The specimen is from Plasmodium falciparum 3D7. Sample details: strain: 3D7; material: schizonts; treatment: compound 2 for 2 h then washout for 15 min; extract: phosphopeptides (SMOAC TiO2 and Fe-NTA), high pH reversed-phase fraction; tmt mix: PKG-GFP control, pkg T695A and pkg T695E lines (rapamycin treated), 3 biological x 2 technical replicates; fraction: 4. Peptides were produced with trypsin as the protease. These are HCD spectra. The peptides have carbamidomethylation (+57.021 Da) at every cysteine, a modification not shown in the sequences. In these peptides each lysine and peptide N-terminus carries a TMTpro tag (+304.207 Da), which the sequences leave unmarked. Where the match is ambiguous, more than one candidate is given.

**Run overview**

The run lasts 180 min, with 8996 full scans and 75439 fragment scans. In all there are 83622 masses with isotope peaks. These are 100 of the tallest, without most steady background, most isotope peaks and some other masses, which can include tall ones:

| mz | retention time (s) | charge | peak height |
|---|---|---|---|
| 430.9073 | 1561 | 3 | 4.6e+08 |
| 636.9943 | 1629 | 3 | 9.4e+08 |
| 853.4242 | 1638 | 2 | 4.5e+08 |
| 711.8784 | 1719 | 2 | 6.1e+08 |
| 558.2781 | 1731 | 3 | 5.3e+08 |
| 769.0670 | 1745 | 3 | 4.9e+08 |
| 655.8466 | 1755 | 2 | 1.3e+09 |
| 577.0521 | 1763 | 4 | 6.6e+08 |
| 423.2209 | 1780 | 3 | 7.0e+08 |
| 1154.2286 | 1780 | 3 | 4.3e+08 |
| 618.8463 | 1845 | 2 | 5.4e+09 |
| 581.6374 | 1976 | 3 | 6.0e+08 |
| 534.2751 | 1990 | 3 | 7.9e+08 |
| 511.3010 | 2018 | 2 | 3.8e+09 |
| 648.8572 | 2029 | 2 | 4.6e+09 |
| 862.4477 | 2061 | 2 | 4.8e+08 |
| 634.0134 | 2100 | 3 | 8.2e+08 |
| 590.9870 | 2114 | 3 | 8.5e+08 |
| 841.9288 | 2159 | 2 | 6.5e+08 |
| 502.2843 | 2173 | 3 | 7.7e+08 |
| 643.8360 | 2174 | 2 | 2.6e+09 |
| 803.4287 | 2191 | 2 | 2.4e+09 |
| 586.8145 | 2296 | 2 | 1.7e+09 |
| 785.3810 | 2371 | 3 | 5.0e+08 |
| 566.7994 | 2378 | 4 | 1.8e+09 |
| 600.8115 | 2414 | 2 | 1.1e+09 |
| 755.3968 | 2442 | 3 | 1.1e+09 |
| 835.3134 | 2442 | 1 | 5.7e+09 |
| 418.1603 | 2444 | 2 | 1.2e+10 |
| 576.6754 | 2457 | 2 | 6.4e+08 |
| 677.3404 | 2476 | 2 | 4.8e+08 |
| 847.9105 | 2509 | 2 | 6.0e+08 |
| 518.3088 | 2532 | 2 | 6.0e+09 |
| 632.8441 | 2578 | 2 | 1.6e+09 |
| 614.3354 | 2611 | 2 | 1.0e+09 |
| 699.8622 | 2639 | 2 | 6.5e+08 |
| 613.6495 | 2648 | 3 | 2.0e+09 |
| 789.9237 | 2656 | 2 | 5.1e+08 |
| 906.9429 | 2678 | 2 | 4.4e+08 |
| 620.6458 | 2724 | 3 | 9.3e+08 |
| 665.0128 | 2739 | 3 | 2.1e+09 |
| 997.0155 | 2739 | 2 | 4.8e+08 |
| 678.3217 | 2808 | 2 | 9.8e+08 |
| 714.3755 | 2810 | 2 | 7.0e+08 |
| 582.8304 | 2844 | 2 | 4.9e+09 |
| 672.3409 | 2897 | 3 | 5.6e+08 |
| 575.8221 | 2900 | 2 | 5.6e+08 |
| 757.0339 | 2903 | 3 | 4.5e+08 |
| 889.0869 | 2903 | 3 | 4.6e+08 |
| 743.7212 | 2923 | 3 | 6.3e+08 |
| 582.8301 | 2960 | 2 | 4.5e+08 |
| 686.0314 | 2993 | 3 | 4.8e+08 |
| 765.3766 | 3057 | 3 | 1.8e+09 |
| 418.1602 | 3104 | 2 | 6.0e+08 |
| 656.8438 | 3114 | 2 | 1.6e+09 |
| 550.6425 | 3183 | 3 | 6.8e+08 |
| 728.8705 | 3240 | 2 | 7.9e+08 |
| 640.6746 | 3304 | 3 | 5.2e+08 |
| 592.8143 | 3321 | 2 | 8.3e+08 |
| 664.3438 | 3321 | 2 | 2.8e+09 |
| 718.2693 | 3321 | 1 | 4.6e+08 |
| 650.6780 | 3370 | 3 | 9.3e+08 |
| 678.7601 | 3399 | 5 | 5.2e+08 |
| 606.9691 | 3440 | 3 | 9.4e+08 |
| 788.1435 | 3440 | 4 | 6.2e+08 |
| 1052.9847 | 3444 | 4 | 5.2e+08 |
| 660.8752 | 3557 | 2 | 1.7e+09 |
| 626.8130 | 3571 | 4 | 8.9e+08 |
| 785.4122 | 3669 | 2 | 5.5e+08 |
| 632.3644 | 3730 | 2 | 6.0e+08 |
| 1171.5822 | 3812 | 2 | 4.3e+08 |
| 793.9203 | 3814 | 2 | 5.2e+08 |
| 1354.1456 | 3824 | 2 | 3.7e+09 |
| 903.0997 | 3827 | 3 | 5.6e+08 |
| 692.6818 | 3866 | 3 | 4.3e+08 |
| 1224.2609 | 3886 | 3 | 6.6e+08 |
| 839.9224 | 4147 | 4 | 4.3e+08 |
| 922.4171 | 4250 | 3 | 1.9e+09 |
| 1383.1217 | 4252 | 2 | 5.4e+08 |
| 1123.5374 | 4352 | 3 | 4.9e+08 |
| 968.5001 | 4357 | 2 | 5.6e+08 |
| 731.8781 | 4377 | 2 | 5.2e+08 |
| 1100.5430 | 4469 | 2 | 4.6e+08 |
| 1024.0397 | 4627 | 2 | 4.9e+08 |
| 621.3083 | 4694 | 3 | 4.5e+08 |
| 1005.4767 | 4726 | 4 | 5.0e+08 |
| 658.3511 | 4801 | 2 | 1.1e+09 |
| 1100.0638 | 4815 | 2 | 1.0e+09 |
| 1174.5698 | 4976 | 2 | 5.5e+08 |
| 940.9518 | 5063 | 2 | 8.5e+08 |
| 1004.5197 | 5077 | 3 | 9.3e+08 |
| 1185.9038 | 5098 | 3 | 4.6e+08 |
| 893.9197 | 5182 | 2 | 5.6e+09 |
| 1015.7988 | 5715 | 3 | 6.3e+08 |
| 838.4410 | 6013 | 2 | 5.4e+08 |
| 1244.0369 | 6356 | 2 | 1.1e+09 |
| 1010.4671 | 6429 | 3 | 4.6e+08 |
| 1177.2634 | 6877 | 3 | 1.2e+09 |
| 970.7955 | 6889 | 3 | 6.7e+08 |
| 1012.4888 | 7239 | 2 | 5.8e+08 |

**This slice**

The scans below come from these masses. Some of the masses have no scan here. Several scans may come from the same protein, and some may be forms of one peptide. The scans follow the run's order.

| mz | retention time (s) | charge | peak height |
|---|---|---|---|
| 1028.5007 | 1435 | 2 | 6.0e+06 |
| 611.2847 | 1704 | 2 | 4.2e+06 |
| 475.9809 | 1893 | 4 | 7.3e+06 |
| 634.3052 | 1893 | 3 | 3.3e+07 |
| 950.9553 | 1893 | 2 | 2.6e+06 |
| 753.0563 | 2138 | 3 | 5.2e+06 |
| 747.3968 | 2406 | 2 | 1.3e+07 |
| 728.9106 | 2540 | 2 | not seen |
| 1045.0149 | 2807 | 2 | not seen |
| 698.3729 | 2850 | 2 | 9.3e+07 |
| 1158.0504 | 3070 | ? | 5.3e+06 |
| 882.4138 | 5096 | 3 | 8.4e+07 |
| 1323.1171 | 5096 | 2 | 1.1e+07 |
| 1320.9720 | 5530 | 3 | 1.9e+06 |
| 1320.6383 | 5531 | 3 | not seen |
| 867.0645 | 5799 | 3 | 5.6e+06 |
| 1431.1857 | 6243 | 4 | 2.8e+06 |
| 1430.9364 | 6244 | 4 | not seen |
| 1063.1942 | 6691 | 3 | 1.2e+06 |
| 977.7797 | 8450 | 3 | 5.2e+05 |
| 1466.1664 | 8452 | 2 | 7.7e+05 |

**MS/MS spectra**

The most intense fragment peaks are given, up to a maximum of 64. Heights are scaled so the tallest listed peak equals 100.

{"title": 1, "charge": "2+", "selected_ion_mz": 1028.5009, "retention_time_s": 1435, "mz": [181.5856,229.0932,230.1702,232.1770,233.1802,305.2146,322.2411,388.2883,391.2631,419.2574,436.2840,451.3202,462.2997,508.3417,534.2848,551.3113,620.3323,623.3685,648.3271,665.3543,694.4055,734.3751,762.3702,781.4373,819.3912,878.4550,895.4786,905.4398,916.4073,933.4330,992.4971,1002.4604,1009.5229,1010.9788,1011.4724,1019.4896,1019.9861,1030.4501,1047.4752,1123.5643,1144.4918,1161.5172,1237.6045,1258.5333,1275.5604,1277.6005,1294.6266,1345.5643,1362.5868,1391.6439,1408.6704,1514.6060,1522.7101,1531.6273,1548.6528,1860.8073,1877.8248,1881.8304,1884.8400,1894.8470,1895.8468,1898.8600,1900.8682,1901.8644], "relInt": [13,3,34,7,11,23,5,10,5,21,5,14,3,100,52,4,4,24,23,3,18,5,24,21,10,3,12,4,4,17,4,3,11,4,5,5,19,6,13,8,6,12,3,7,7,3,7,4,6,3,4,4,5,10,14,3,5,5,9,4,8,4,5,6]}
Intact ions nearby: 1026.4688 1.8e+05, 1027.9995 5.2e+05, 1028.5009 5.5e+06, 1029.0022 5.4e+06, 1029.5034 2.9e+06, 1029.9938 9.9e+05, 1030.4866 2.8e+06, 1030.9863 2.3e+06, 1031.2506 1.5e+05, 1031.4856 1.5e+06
Potential peptides: {"NDNNGNNNNSADGK": "99%"}
Peak identities: 451.3202: y_1; 508.3417: y_2; 623.3685: y_3; 694.4055: y_4; 781.4373: y_5; 895.4786: y_6; 1009.5229: y_7; 1123.5643: y_8; 1237.6045: y_9; 1294.6266: y_10; 1408.6704: y_11; 1522.7101: y_12; 419.2574: b_1; 534.2848: b_2; 648.3271: b_3; 762.3702: b_4; 819.3912: b_5; 933.4330: b_6; 1047.4752: b_7; 1161.5172: b_8; 1275.5604: b_9; 1362.5868: b_10; 1548.6528: b_12; 878.4550: y_6-NH3; 992.4971: y_7-NH3; 1277.6005: y_10-NH3; 1391.6439: y_11-NH3; 916.4073: b_6-NH3; 1030.4501: b_7-NH3; 1144.4918: b_8-NH3; 1258.5333: b_9-NH3; 1345.5643: b_10-NH3; 1531.6273: b_12-NH3; 391.2631: a_1; 620.3323: a_3; 734.3751: a_4; 905.4398: a_6; 1019.4896: precursor-H2O²⁺; 1019.9861: precursor-NH3²⁺; 229.0932: internal-NN; 305.2146: intact tag

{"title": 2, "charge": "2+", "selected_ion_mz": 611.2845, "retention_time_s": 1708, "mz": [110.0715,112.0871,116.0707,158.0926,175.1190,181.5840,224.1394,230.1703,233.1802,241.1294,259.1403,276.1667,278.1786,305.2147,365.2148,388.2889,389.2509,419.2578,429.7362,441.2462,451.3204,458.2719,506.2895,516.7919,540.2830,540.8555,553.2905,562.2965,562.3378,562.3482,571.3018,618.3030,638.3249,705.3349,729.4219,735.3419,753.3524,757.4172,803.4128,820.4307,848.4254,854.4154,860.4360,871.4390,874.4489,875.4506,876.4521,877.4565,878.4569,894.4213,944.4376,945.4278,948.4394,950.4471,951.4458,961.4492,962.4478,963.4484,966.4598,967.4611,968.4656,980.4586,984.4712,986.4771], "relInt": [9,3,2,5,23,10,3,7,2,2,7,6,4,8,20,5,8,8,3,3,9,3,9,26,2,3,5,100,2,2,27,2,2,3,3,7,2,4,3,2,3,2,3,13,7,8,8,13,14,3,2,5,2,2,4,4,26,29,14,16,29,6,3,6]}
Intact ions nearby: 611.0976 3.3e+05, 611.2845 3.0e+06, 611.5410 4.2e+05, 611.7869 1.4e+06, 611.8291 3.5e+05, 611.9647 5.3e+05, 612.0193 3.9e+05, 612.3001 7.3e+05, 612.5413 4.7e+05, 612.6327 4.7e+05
Potential peptides: {"NSCS(+79.97)LTR": "99%"}
Peak identities: 175.1190: y_1; 276.1667: y_2; 389.2509: y_3; 419.2578: b_1; 506.2895: b_2; 158.0926: y_1-NH3; 259.1403: y_2-NH3; 458.2719: y_4-H3PO4; 618.3030: y_5-H3PO4; 705.3349: y_6-H3PO4; 735.3419: b_4-H3PO4; 848.4254: b_5-H3PO4; 638.3249: a_3; 562.2965: precursor-H3PO4²⁺; 112.0871: imm(R-NH3); 305.2147: intact tag

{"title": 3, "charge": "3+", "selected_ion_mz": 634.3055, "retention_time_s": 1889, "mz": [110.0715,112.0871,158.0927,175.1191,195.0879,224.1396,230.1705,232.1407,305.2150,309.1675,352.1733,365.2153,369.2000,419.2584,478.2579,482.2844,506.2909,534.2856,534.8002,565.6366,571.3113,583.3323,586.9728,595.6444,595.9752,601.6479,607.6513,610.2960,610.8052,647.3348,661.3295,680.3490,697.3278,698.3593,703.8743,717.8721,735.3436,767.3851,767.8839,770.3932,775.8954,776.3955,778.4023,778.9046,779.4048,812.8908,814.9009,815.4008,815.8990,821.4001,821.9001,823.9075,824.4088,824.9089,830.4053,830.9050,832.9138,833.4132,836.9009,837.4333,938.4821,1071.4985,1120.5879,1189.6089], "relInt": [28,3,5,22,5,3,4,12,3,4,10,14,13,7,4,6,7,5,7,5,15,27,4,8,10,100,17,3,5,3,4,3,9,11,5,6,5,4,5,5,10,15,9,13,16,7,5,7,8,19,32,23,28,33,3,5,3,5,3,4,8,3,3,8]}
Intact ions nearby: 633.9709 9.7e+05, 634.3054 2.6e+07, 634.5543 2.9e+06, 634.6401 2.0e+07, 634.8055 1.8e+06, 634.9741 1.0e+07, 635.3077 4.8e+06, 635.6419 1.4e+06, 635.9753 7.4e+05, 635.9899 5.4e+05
Compared with scan 2, this peptide measures about 679.34 Da heavier. Recurring here: that scan's b_1, b_2 and y_1.
Potential peptides: {"NSCS(+79.97)LTRDTIHGR": "95%"}
Peak identities: 175.1191: y_1; 232.1407: y_2; 369.2000: y_3; 482.2844: y_4; 583.3323: y_5; 698.3593: y_6; 478.2579: y_8²⁺; 534.8002: y_9²⁺; 419.2584: b_1; 506.2909: b_2; 158.0927: y_1-NH3; 352.1733: y_3-NH3; 680.3490: y_6-H2O; 837.4333: y_7-NH3; 938.4821: y_8-NH3; 735.3436: b_4-H3PO4; 610.8052: b_8-H3PO4²⁺; 661.3295: b_9-H3PO4²⁺; 717.8721: b_10-H3PO4²⁺; 601.6479: precursor-H3PO4³⁺; 195.0879: internal-HG; 110.0715: imm(H); 112.0871: imm(R-NH3); 305.2150: intact tag

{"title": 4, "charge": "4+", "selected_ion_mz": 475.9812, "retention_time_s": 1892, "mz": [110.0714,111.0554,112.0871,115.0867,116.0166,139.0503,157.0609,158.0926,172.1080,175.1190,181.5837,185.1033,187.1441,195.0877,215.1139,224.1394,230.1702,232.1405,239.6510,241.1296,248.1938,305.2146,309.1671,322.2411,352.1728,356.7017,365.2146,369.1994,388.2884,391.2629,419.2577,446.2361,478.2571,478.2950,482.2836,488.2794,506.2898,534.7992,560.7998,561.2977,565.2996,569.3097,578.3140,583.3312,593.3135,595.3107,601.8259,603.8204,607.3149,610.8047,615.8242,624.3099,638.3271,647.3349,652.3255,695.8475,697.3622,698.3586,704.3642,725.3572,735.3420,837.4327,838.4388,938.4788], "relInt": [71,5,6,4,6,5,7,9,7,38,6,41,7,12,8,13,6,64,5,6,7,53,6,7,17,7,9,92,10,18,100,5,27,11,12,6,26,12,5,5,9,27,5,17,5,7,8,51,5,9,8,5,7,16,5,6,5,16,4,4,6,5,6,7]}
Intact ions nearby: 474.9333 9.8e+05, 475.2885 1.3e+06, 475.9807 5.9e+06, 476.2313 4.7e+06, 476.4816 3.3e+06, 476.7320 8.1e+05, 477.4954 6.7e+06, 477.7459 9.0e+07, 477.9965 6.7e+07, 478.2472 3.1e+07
Same neutral mass as scan 3, in a different charge state and at about the same time. Recurring here: that scan's y_1, y_2, y_3, y_4, y_5, y_6, y_8²⁺ and y_9²⁺.
Potential peptides: {"NSCS(+79.97)LTRDTIHGR": "98%"}
Peak identities: 175.1190: y_1; 232.1405: y_2; 369.1994: y_3; 185.1033: y_3²⁺; 482.2836: y_4; 583.3312: y_5; 698.3586: y_6; 478.2571: y_8²⁺; 534.7992: y_9²⁺; 419.2577: b_1; 506.2898: b_2; 158.0926: y_1-NH3; 215.1139: y_2-NH3; 352.1728: y_3-NH3; 837.4327: y_7-NH3; 938.4788: y_8-NH3; 569.3097: y_10-H3PO4²⁺; 488.2794: b_2-H2O; 735.3420: b_4-H3PO4; 610.8047: b_8-H3PO4²⁺; 391.2629: a_1; 478.2950: a_2; 638.3271: a_3; 195.0877: internal-HG; 110.0714: imm(H); 112.0871: imm(R-NH3); 305.2146: intact tag

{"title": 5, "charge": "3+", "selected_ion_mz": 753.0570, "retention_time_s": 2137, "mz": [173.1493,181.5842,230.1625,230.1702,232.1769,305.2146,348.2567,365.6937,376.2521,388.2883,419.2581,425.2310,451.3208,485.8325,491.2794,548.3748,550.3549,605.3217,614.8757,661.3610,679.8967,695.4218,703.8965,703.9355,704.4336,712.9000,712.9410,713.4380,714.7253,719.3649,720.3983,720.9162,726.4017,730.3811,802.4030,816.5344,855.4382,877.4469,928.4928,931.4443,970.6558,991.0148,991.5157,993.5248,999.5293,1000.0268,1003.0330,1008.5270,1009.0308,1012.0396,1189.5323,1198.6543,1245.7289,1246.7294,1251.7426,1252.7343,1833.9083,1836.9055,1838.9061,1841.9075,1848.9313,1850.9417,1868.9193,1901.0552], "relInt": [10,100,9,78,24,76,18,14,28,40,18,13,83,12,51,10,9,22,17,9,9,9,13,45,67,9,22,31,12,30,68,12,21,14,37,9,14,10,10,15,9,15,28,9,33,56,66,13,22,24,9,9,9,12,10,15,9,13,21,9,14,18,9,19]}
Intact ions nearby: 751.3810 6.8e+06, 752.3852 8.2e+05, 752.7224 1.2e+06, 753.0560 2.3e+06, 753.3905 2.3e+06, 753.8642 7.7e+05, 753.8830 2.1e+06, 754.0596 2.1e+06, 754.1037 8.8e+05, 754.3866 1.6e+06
Potential peptides: {"ADNNT(+79.97)EEESKK": "99%"}
Peak identities: 451.3208: y_1; 970.6558: y_3; 485.8325: y_3²⁺; 550.3549: y_4²⁺; 614.8757: y_5²⁺; 376.2521: b_1; 491.2794: b_2; 605.3217: b_3; 719.3649: b_4; 720.9162: y_7-H3PO4²⁺; 802.4030: b_5-H3PO4; 931.4443: b_6-H3PO4; 1189.5323: b_8-H3PO4; 348.2567: a_1; 720.3983: precursor-H3PO4³⁺; 305.2146: intact tag

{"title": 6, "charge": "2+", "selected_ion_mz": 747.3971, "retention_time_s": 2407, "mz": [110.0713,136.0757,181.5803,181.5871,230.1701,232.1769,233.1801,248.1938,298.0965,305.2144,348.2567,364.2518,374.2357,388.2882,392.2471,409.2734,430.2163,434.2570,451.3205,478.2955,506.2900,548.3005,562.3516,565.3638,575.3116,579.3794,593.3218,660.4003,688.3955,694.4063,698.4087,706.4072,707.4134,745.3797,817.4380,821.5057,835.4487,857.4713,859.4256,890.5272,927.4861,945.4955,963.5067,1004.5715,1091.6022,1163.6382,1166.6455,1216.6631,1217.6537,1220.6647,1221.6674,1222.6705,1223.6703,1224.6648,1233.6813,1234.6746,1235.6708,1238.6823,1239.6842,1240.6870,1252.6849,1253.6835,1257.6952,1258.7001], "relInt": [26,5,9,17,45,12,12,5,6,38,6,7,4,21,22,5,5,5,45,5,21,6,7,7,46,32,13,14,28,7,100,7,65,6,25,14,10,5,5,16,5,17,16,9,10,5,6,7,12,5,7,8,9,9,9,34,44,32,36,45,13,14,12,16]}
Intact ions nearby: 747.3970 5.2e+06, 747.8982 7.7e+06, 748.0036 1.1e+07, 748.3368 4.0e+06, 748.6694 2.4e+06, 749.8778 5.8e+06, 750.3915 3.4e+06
Potential peptides: {"SNS(+79.97)IEQK": "99%"}
Peak identities: 451.3205: y_1; 579.3794: y_2; 821.5057: y_4; 392.2471: b_1; 506.2900: b_2; 562.3516: y_2-NH3; 890.5272: y_5-H3PO4; 1004.5715: y_6-H3PO4; 575.3116: b_3-H3PO4; 688.3955: b_4-H3PO4; 817.4380: b_5-H3PO4; 945.4955: b_6-H3PO4; 364.2518: a_1; 478.2955: a_2; 698.4087: precursor-H3PO4²⁺; 305.2144: intact tag

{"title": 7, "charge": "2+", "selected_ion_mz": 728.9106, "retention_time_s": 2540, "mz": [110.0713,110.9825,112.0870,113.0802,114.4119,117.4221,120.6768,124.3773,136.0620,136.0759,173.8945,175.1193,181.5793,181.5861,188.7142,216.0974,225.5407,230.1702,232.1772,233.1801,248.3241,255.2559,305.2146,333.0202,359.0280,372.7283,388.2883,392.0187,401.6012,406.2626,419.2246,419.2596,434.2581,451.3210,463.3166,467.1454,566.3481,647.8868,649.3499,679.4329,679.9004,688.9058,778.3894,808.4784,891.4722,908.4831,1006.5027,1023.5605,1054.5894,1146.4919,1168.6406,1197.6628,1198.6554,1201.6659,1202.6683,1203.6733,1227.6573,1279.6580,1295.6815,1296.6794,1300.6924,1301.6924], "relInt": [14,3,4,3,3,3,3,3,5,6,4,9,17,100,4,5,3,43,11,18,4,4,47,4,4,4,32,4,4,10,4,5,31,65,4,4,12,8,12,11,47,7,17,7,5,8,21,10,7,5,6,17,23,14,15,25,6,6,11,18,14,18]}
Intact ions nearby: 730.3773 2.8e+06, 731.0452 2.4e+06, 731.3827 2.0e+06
Potential peptides: {"ETNELDK": "65%"}
Peak identities: 451.3210: y_1; 566.3481: y_2; 679.4329: y_3; 808.4784: y_4; 1023.5605: y_6; 434.2581: b_1; 649.3499: b_3; 778.3894: b_4; 891.4722: b_5; 1006.5027: b_6; 406.2626: a_1; 305.2146: intact tag

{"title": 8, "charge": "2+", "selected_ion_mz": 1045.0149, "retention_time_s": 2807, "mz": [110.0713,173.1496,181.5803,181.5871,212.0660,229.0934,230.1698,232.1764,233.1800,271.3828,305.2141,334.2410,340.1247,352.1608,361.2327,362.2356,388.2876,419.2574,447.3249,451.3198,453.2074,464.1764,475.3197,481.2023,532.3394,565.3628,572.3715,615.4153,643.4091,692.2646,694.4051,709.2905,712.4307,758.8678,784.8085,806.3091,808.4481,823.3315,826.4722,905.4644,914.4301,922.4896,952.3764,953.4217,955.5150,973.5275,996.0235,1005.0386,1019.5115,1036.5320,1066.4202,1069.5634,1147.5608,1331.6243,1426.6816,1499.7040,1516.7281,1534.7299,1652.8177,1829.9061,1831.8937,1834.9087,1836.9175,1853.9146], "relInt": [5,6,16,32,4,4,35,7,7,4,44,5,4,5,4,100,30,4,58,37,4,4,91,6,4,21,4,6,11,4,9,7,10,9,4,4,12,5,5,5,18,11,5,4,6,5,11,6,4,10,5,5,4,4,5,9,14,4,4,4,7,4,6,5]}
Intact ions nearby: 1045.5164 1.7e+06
Potential peptides: {"GLPAS(+79.97)NENNNENK": "99%"}
Peak identities: 451.3198: y_1; 565.3628: y_2; 694.4051: y_3; 808.4481: y_4; 922.4896: y_5; 1036.5320: y_6; 362.2356: b_1; 475.3197: b_2; 572.3715: b_3; 643.4091: b_4; 905.4644: y_5-NH3; 1019.5115: y_6-NH3; 1147.5608: y_7-H2O; 1516.7281: y_11-H3PO4; 758.8678: y_11-H3PO4²⁺; 712.4307: b_5-H3PO4; 826.4722: b_6-H3PO4; 955.5150: b_7-H3PO4; 1069.5634: b_8-H3PO4; 1426.6816: b_11-H3PO4; 334.2410: a_1; 447.3249: a_2; 615.4153: a_4; 996.0235: precursor-H3PO4²⁺; 229.0934: internal-NN; 305.2141: intact tag

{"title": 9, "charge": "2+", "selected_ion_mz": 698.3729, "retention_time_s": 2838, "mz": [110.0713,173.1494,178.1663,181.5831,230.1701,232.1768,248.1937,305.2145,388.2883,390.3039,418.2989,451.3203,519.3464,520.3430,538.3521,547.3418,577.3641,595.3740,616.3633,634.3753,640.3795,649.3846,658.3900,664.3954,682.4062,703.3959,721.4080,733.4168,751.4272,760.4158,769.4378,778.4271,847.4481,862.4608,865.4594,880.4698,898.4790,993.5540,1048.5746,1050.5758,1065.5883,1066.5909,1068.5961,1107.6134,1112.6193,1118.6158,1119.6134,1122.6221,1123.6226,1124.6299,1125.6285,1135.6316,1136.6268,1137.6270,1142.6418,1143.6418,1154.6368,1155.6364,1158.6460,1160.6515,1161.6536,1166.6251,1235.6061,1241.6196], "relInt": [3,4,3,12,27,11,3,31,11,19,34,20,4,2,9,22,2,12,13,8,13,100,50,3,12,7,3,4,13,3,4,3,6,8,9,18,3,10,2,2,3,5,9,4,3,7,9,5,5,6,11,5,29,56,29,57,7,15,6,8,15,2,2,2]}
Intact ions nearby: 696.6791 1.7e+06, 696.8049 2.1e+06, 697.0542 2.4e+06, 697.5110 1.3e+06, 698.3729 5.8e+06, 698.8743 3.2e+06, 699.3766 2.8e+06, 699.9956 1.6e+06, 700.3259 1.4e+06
Potential peptides: {"LES(+79.97)SGSK": "70%", "LESS(+79.97)GSK": "25%"}
Localization is not certain.
Peak identities for the first candidate: 451.3203: y_1; 538.3521: y_2; 595.3740: y_3; 682.4062: y_4; 418.2989: b_1; 547.3418: b_2; 520.3430: y_2-H2O; 577.3641: y_3-H2O; 664.3954: y_4-H2O; 751.4272: y_5-H3PO4; 880.4698: y_6-H3PO4; 616.3633: b_3-H3PO4; 703.3959: b_4-H3PO4; 760.4158: b_5-H3PO4; 847.4481: b_6-H3PO4; 390.3039: a_1; 519.3464: a_2; 649.3846: precursor-H3PO4²⁺; 305.2145: intact tag

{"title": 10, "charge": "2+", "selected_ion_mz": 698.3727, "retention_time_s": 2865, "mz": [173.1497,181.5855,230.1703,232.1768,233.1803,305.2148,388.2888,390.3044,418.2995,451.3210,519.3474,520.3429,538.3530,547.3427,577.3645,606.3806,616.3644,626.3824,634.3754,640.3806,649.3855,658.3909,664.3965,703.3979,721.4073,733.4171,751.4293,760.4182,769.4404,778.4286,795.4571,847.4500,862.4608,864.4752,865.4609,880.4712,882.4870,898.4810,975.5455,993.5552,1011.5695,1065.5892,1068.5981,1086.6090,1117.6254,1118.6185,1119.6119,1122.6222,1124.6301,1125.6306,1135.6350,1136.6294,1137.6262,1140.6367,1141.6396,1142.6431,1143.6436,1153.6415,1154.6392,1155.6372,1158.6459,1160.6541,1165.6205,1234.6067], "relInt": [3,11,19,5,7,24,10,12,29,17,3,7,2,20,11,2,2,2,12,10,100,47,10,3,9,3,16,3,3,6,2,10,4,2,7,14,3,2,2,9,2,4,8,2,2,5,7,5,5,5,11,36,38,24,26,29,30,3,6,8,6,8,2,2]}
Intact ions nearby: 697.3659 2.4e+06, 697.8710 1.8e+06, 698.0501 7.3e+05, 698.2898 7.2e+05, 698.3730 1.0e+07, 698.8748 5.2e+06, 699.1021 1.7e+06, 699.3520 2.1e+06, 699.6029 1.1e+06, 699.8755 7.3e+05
Potential peptides: {"LESSGS(+79.97)K": "98%"}
Peak identities: 451.3210: y_1; 418.2995: b_1; 547.3427: b_2; 634.3754: b_3; 721.4073: b_4; 778.4286: b_5; 520.3429: y_2-H3PO4; 577.3645: y_3-H3PO4; 664.3965: y_4-H3PO4; 751.4293: y_5-H3PO4; 880.4712: y_6-H3PO4; 616.3644: b_3-H2O; 703.3979: b_4-H2O; 760.4182: b_5-H2O; 847.4500: b_6-H3PO4; 390.3044: a_1; 519.3474: a_2; 606.3806: a_3; 649.3855: precursor-H3PO4²⁺; 305.2148: intact tag

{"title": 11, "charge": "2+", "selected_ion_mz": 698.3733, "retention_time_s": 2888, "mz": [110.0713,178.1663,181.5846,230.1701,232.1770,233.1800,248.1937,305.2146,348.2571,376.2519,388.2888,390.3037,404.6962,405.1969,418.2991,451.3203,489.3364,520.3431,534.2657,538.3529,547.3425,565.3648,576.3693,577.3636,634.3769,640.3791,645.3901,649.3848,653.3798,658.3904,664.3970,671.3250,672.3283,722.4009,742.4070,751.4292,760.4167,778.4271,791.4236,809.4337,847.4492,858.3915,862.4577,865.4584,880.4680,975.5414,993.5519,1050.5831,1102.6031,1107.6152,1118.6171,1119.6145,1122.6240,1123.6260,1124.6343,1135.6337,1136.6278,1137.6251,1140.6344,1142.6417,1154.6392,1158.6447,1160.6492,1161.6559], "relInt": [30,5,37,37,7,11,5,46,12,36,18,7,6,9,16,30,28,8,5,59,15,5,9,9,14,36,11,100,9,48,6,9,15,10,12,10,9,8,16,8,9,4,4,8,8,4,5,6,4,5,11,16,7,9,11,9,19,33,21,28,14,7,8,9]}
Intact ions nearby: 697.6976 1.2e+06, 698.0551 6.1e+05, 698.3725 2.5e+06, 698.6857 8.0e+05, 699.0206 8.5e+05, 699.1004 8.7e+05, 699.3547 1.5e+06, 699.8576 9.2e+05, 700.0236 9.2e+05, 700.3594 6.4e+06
The same precursor as scan 10 and at about the same time. The peaks in common include scan 10's b_1, b_2, b_3, b_5 and y_1.
Potential peptides: {"LESSGS(+79.97)K": "70%", "LESS(+79.97)GSK": "25%"}
Localization is not certain.
Peak identities for the first candidate: 451.3203: y_1; 418.2991: b_1; 547.3425: b_2; 634.3769: b_3; 778.4271: b_5; 520.3431: y_2-H3PO4; 577.3636: y_3-H3PO4; 664.3970: y_4-H3PO4; 751.4292: y_5-H3PO4; 880.4680: y_6-H3PO4; 760.4167: b_5-H2O; 847.4492: b_6-H3PO4; 390.3037: a_1; 649.3848: precursor-H3PO4²⁺; 305.2146: intact tag

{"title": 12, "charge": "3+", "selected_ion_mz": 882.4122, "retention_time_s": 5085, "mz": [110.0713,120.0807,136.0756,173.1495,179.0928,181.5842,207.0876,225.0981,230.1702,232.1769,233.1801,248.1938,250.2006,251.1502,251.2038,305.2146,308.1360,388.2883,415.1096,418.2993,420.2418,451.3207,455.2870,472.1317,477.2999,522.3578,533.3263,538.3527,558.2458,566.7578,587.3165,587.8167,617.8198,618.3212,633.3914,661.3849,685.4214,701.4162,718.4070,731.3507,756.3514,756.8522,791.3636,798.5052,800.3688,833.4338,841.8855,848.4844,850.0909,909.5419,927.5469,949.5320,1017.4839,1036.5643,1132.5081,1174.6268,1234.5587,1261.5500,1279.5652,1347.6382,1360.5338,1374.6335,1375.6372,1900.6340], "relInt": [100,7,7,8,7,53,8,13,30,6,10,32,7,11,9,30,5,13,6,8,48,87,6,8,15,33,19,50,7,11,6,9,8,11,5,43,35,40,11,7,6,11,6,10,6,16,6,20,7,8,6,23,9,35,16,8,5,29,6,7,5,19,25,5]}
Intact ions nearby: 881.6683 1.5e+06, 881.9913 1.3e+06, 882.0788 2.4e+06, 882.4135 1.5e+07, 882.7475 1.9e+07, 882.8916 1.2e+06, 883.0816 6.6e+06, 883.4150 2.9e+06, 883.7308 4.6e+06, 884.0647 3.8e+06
Potential peptides: {"DLQGDS(+79.97)DDELHSTFYSK": "99%"}
Peak identities: 451.3207: y_1; 538.3527: y_2; 701.4162: y_3; 848.4844: y_4; 949.5320: y_5; 1036.5643: y_6; 587.3165: y_7²⁺; 420.2418: b_1; 533.3263: b_2; 661.3849: b_3; 718.4070: b_4; 833.4338: b_5; 1017.4839: b_7-H3PO4; 1132.5081: b_8-H3PO4; 1261.5500: b_9-H3PO4; 1374.6335: b_10-H3PO4; 756.3514: b_11-H3PO4²⁺; 633.3914: a_3; 207.0876: internal-HS-H2O; 225.0981: internal-HS; 251.1502: internal-LH; 110.0713: imm(H); 120.0807: imm(F); 136.0756: imm(Y); 305.2146: intact tag; 756.8522: b_11-H3PO4²⁺ M+1; 1375.6372: b_10-H3PO4 M+1

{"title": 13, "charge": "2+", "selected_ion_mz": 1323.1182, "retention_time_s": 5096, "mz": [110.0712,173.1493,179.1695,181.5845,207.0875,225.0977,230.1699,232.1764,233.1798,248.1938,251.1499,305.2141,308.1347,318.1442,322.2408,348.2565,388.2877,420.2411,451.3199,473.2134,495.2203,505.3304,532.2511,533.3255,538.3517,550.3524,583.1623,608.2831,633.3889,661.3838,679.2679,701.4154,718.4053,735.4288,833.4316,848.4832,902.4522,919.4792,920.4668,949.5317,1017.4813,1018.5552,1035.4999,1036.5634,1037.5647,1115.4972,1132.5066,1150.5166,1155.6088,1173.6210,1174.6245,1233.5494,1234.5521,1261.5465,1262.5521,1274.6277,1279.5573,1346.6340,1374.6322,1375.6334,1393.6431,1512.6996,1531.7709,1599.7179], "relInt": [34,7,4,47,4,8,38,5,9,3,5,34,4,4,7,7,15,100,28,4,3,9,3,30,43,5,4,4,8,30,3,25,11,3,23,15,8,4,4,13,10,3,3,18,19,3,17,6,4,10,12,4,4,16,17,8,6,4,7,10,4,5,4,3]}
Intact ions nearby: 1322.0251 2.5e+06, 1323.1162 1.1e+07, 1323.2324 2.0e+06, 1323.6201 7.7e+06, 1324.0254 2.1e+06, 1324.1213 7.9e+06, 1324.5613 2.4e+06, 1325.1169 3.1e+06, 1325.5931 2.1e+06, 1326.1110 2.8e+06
Same neutral mass as scan 12, at another charge and at about the same time. Shared peaks include that scan's b_4, b_5, y_1, y_2, y_3, y_4, y_5 and y_6.
Potential peptides: {"DLQGDS(+79.97)DDELHSTFYSK": "98%"}
Peak identities: 451.3199: y_1; 538.3517: y_2; 701.4154: y_3; 848.4832: y_4; 949.5317: y_5; 1036.5634: y_6; 1173.6210: y_7; 420.2411: b_1; 533.3255: b_2; 661.3838: b_3; 718.4053: b_4; 833.4316: b_5; 1018.5552: y_6-H2O; 1155.6088: y_7-H2O; 902.4522: b_6-H3PO4; 1017.4813: b_7-H3PO4; 1132.5066: b_8-H3PO4; 1261.5465: b_9-H3PO4; 1374.6322: b_10-H3PO4; 505.3304: a_2; 633.3889: a_3; 207.0875: internal-HS-H2O; 225.0977: internal-HS; 251.1499: internal-LH; 473.2134: internal-HSTF; 495.2203: internal-DELH; 110.0712: imm(H); 305.2141: intact tag; 1037.5647: y_6 M+1; 1174.6245: y_7 M+1; 1262.5521: b_9-H3PO4 M+1; 1375.6334: b_10-H3PO4 M+1

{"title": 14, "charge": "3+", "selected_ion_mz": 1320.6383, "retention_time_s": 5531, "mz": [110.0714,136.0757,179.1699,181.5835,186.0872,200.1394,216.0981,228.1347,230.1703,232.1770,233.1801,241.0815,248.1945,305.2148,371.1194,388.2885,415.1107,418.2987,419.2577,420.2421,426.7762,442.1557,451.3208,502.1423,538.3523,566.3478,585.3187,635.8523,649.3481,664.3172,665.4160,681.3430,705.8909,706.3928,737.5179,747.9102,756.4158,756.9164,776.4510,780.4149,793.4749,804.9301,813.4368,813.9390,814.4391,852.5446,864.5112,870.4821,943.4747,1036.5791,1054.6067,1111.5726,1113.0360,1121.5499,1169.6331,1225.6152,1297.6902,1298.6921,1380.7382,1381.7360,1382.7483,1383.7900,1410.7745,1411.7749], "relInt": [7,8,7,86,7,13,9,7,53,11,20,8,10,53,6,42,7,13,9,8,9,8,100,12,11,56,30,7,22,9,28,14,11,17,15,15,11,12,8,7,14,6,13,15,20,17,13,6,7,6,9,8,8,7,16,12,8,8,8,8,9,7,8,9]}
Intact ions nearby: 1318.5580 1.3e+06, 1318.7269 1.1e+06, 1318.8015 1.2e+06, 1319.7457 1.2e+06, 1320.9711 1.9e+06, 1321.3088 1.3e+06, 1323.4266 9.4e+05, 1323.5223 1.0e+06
Potential peptides: {"KDSDDQLTNIDS(+79.97)SDDVANINSCAQVDK": "55%", "KDSDDQLTNIDSS(+79.97)DDVANINSCAQVDK": "45%"}
Localization is not certain.
Peak identities for the first candidate: 451.3208: y_1; 566.3478: y_2; 665.4160: y_3; 793.4749: y_4; 864.5112: y_5; 1111.5726: y_7; 1225.6152: y_8; 737.5179: b_1; 852.5446: b_2; 426.7762: b_2²⁺; 1054.6067: b_4; 1169.6331: b_5; 585.3187: b_5²⁺; 1297.6902: b_6; 649.3481: b_6²⁺; 1410.7745: b_7; 705.8909: b_7²⁺; 756.4158: b_8²⁺; 813.4368: b_9²⁺; 776.4510: y_4-NH3; 804.9301: b_9-NH3²⁺; 186.0872: internal-AN; 200.1394: internal-NI-CO; 216.0981: internal-TN; 228.1347: internal-NI; 305.2148: intact tag; 706.3928: b_7²⁺ M+1; 756.9164: b_8²⁺ M+1; 813.9390: b_9²⁺ M+1; 814.4391: b_9²⁺ M+2; 1298.6921: b_6 M+1; 1411.7749: b_7 M+1

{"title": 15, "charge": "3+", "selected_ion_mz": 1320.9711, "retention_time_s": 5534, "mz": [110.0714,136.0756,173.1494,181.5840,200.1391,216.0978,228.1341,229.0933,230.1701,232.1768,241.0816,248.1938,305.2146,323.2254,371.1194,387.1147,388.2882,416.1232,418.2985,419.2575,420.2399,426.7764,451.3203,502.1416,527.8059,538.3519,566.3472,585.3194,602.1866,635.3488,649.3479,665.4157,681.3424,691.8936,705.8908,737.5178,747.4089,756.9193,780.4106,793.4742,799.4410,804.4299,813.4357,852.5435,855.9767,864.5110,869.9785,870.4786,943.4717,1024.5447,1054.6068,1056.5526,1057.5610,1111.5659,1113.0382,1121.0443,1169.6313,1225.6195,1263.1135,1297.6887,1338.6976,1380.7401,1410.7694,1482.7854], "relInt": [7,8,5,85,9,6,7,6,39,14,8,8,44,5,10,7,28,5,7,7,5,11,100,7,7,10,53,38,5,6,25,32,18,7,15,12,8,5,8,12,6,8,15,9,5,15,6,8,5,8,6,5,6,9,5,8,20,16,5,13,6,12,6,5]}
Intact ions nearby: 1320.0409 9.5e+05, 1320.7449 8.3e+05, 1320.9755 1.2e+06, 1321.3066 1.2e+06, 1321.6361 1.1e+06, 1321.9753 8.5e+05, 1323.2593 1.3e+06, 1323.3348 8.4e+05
Potential peptides: {"KDSDDQLTNIDS(+79.97)SDDVANINSCAQVDK with an M+1 precursor": "40%", "KDSDDQLTNIDSS(+79.97)DDVANINSCAQVDK with an M+1 precursor": "35%", "KDSDDQLTNIDS(+79.97)SDDVAN(+0.98)INSCAQVDK": "15%", "KDSDDQLT(+79.97)NIDSSDDVANINSCAQVDK with an M+1 precursor": "10%"}
Peak identities for the first candidate: 451.3203: y_1; 566.3472: y_2; 665.4157: y_3; 793.4742: y_4; 864.5110: y_5; 1024.5447: y_6; 1111.5659: y_7; 1225.6195: y_8; 1338.6976: y_9; 737.5178: b_1; 852.5435: b_2; 426.7764: b_2²⁺; 1054.6068: b_4; 527.8059: b_4²⁺; 1169.6313: b_5; 585.3194: b_5²⁺; 1297.6887: b_6; 649.3479: b_6²⁺; 1410.7694: b_7; 705.8908: b_7²⁺; 813.4357: b_9²⁺; 869.9785: b_10²⁺; 747.4089: b_8-H2O²⁺; 804.4299: b_9-H2O²⁺; 200.1391: internal-NI-CO; 216.0978: internal-TN; 228.1341: internal-NI; 305.2146: intact tag; 870.4786: b_10²⁺ M+1

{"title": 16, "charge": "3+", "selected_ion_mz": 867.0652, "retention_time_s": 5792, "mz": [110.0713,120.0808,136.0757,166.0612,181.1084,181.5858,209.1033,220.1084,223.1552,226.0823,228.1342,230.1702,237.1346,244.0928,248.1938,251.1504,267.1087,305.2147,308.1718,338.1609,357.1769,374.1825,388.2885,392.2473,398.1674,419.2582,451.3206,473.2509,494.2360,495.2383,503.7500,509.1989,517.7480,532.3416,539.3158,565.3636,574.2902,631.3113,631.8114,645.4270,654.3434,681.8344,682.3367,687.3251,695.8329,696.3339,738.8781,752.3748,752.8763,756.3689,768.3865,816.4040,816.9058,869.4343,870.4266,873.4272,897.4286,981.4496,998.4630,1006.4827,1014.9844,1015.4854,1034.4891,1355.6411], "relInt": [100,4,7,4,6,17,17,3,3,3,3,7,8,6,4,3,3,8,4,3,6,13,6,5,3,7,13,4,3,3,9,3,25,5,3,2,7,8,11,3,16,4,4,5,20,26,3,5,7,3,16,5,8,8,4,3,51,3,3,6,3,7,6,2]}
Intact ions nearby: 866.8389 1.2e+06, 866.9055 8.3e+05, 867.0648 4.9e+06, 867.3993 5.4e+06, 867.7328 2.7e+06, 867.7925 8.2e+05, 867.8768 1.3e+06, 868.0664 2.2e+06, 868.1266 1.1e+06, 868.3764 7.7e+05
Potential peptides: {"SFDNEHLNEIQNVS(+79.97)DVHAF": "99%"}
Peak identities: 374.1825: y_3; 473.2509: y_4; 392.2473: b_1; 539.3158: b_2; 654.3434: b_3; 768.3865: b_4; 897.4286: b_5; 1034.4891: b_6; 517.7480: b_6²⁺; 574.2902: b_7²⁺; 631.3113: b_8²⁺; 695.8329: b_9²⁺; 752.3748: b_10²⁺; 816.4040: b_11²⁺; 873.4272: b_12²⁺; 756.3689: y_7-H3PO4; 998.4630: y_9-H3PO4; 687.3251: b_9-NH3²⁺; 1014.9844: b_15-H3PO4²⁺; 869.4343: a_5; 181.1084: internal-HA-CO; 209.1033: internal-HA; 223.1552: internal-HL-CO; 226.0823: internal-NE-H2O; 228.1342: internal-LN; 237.1346: internal-VH; 244.0928: internal-NE; 251.1504: internal-HL; 267.1087: internal-EH; 308.1718: internal-VHA; 357.1769: internal-LNE; 494.2360: internal-NEHL; 110.0713: imm(H); 120.0808: imm(F); 305.2147: intact tag; 631.8114: b_8²⁺ M+1; 696.3339: b_9²⁺ M+1; 752.8763: b_10²⁺ M+1; 816.9058: b_11²⁺ M+1; 1015.4854: b_15-H3PO4²⁺ M+1

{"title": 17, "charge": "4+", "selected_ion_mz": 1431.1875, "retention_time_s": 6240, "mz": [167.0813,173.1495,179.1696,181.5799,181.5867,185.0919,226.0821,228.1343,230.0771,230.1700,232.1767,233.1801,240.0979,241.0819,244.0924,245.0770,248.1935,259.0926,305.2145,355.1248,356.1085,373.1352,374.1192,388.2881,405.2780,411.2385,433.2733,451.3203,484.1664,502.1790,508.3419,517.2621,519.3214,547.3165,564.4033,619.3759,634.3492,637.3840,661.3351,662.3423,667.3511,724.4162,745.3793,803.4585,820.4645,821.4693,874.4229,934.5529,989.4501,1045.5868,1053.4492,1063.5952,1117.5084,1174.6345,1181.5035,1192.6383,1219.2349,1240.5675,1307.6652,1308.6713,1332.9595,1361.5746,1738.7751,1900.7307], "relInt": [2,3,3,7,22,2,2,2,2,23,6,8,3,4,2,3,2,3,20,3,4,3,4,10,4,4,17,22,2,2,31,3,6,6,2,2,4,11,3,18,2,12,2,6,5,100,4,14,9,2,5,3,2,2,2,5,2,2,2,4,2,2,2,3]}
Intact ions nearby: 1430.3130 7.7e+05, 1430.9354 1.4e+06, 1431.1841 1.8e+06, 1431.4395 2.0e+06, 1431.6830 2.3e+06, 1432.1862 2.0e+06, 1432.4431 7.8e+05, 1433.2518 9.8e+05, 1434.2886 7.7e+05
Potential peptides: {"QNDM(+15.99)EDQEDNEEYKFEEENKEDLLDVQQDEELPSEGK with an M+1 precursor": "75%", "QNDM(+15.99)EDQEDN(+0.98)EEYKFEEENKEDLLDVQQDEELPSEGK": "5%", "QNDM(+15.99)EDQEDNEEYKFEEEN(+0.98)KEDLLDVQQDEELPSEGK": "5%"}
Either deamidation, or the instrument picked a heavier isotope.
Peak identities for the first candidate: 451.3203: y_1; 508.3419: y_2; 637.3840: y_3; 724.4162: y_4; 821.4693: y_5; 411.2385: y_5²⁺; 934.5529: y_6; 1063.5952: y_7; 1192.6383: y_8; 1307.6652: y_9; 1308.6713: y_25³⁺; 433.2733: b_1; 547.3165: b_2; 662.3423: b_3; 1053.4492: b_6; 1181.5035: b_7; 619.3759: y_3-H2O; 803.4585: y_5-H2O; 1045.5868: y_7-H2O; 1174.6345: y_8-H2O; 745.3793: b_4-CH4SO; 874.4229: b_5-CH4SO; 989.4501: b_6-CH4SO; 1117.5084: b_7-CH4SO; 1361.5746: b_9-CH4SO; 405.2780: a_1; 519.3214: a_2; 634.3492: a_3; 167.0813: internal-PS-H2O; 185.0919: internal-PS; 228.1343: internal-VQ; 230.0771: internal-ND; 241.0819: internal-EE-H2O; 244.0924: internal-DQ; 245.0770: internal-ED; 259.0926: internal-EE; 355.1248: internal-EDQ-H2O; 356.1085: internal-DEE-H2O; 373.1352: internal-EDQ; 374.1192: internal-DEE; 502.1790: internal-EDQE; 305.2145: intact tag

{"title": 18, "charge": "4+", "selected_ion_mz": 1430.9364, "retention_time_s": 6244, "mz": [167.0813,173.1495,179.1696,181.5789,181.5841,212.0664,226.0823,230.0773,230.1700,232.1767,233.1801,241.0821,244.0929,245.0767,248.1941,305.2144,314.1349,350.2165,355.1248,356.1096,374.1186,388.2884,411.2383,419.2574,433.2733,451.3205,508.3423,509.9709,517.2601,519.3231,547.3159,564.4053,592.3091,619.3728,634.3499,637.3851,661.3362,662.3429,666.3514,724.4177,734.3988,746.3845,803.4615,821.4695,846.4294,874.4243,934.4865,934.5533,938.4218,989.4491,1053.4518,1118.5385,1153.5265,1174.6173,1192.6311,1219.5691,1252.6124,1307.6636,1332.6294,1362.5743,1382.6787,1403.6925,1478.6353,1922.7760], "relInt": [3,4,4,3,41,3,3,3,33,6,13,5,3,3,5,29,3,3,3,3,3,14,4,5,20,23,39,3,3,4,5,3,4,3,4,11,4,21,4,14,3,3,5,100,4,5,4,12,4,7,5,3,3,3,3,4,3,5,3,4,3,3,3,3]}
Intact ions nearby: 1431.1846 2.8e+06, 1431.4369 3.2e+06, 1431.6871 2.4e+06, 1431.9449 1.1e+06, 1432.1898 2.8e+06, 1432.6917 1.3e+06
Potential peptides: {"QNDM(+15.99)EDQEDNEEYKFEEENKEDLLDVQQDEELPSEGK": "90%"}
Peak identities: 451.3205: y_1; 508.3423: y_2; 637.3851: y_3; 724.4177: y_4; 821.4695: y_5; 411.2383: y_5²⁺; 934.5533: y_6; 1192.6311: y_8; 1307.6636: y_9; 433.2733: b_1; 547.3159: b_2; 662.3429: b_3; 938.4218: b_5; 1053.4518: b_6; 619.3728: y_3-H2O; 803.4615: y_5-H2O; 874.4243: b_5-CH4SO; 989.4491: b_6-CH4SO; 519.3231: a_2; 634.3499: a_3; 230.0773: internal-ND; 244.0929: internal-DQ; 245.0767: internal-ED; 314.1349: internal-PSE; 356.1096: internal-DEE-H2O; 374.1186: internal-DEE; 305.2144: intact tag

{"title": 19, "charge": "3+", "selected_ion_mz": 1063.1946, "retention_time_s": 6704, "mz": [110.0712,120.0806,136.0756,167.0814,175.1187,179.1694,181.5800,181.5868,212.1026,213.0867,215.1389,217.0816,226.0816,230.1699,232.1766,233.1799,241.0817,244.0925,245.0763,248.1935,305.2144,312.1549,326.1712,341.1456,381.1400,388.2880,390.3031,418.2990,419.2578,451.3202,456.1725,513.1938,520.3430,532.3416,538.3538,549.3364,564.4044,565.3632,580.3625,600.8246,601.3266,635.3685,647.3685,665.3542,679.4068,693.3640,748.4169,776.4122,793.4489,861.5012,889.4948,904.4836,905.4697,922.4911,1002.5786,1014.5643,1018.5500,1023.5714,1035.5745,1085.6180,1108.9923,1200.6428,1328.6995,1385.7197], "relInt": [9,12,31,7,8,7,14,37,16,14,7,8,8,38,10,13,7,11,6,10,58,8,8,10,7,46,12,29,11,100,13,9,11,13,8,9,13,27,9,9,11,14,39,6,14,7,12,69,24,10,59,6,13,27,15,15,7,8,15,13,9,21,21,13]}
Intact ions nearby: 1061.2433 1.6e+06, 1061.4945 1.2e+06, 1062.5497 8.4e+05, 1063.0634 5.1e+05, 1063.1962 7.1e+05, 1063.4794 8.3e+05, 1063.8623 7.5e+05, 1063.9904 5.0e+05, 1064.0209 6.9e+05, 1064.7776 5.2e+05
Potential peptides: {"INDELLT(+79.97)DQGPNEDTLLENNNK": "99%"}
Peak identities: 451.3202: y_1; 565.3632: y_2; 679.4068: y_3; 793.4489: y_4; 922.4911: y_5; 1035.5745: y_6; 418.2990: b_1; 532.3416: b_2; 647.3685: b_3; 776.4122: b_4; 889.4948: b_5; 1002.5786: b_6; 904.4836: y_5-H2O; 905.4697: y_5-NH3; 1018.5500: y_6-NH3; 1085.6180: b_7-H3PO4; 1200.6428: b_8-H3PO4; 1328.6995: b_9-H3PO4; 1385.7197: b_10-H3PO4; 390.3031: a_1; 748.4169: a_4; 861.5012: a_5; 212.1026: internal-PN; 215.1389: internal-TL; 217.0816: internal-DT; 244.0925: internal-DQ; 245.0763: internal-DE; 341.1456: internal-PNE; 456.1725: internal-PNED; 305.2144: intact tag

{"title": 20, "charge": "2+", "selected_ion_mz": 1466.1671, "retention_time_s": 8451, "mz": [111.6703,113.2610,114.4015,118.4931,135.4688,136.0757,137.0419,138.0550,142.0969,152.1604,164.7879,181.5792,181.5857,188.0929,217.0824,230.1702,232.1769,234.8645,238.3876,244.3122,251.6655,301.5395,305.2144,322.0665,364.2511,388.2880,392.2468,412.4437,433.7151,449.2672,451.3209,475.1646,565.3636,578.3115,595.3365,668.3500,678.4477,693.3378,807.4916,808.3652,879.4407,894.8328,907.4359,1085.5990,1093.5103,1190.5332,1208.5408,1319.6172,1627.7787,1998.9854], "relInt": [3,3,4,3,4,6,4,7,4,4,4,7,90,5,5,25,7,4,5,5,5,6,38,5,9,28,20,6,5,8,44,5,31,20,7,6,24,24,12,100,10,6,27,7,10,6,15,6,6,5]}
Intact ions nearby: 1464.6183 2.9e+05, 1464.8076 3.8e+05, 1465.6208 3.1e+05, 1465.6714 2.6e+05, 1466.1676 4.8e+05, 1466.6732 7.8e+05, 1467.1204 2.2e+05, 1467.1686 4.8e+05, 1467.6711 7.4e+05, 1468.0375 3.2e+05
Potential peptides: {"SGEDDVWDES(+79.97)LNDFMELNK": "99%"}
Peak identities: 451.3209: y_1; 565.3636: y_2; 678.4477: y_3; 807.4916: y_4; 1085.5990: y_6; 392.2468: b_1; 449.2672: b_2; 578.3115: b_3; 693.3378: b_4; 808.3652: b_5; 907.4359: b_6; 1093.5103: b_7; 1208.5408: b_8; 1190.5332: b_8-H2O; 364.2511: a_1; 879.4407: a_6; 305.2144: intact tag

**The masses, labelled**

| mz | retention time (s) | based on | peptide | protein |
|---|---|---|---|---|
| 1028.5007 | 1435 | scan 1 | NDNNGNNNNSADGK | Uncharacterized protein (A0A5K1K8U2) |
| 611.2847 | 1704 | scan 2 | NSCS(+79.97)LTR | Uncharacterized protein (A0A5K1K8U2) |
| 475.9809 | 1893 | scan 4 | NSCS(+79.97)LTRDTIHGR | Uncharacterized protein (A0A5K1K8U2) |
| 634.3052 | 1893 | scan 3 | NSCS(+79.97)LTRDTIHGR | Uncharacterized protein (A0A5K1K8U2) |
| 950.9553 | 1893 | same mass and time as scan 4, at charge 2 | NSCS(+79.97)LTRDTIHGR | Uncharacterized protein (A0A5K1K8U2) |
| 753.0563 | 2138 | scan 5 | ADNNT(+79.97)EEESKK | Uncharacterized protein (A0A5K1K8U2) |
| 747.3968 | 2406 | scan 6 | SNS(+79.97)IEQK | Uncharacterized protein (A0A5K1K8U2) |
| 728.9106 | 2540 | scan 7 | ETNELDK (uncertain) | Rhoptry-associated membrane antigen (C0H4M0), if the peptide is right |
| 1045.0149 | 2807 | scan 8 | GLPAS(+79.97)NENNNENK | Uncharacterized protein (A0A5K1K8U2) |
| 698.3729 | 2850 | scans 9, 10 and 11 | LESSGS(+79.97)K | Uncharacterized protein (A0A5K1K8U2) |
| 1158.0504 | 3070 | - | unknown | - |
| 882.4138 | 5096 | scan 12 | DLQGDS(+79.97)DDELHSTFYSK | Rhoptry-associated membrane antigen (C0H4M0) |
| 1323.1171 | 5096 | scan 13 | DLQGDS(+79.97)DDELHSTFYSK | Rhoptry-associated membrane antigen (C0H4M0) |
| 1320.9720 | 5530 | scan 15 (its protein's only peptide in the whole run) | KDSDDQLTNIDS(+79.97)SDDVANINSCAQVDK with an M+1 precursor (modification uncertain) | RING-type E3 ubiquitin transferase (Q8IJW9) (rests on one peptide) |
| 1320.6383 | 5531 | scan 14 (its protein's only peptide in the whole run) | KDSDDQLTNIDS(+79.97)SDDVANINSCAQVDK (site uncertain) | RING-type E3 ubiquitin transferase (Q8IJW9) (rests on one peptide) |
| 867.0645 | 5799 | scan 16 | SFDNEHLNEIQNVS(+79.97)DVHAF | Rhoptry-associated membrane antigen (C0H4M0) |
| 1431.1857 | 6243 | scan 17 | QNDM(+15.99)EDQEDNEEYKFEEENKEDLLDVQQDEELPSEGK with an M+1 precursor (uncertain) | Rhoptry-associated membrane antigen (C0H4M0) |
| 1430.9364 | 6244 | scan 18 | QNDM(+15.99)EDQEDNEEYKFEEENKEDLLDVQQDEELPSEGK | Rhoptry-associated membrane antigen (C0H4M0) |
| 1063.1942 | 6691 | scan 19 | INDELLT(+79.97)DQGPNEDTLLENNNK | Rhoptry-associated membrane antigen (C0H4M0) |
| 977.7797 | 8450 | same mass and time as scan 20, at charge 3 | SGEDDVWDES(+79.97)LNDFMELNK | Uncharacterized protein (A0A5K1K8U2) |
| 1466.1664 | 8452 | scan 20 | SGEDDVWDES(+79.97)LNDFMELNK | Uncharacterized protein (A0A5K1K8U2) |

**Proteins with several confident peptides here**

- Scans 1, 2, 3, 4, 5, 6, 8, 9, 10, 11 and 20: 8 peptides of Uncharacterized protein (PF3D7_1332200, A0A5K1K8U2). These scans cover residues 7-38, 554-560, 563-573, 708-714 and 734-760 of its 1001 residues.
- Scans 12, 13, 16, 17, 18 and 19: 4 peptides of Rhoptry-associated membrane antigen (PF3D7_0707300, C0H4M0). These scans cover residues 412-428, 521-557, 564-582 and 735-756 of its 861 residues. Scan 7 may belong here too.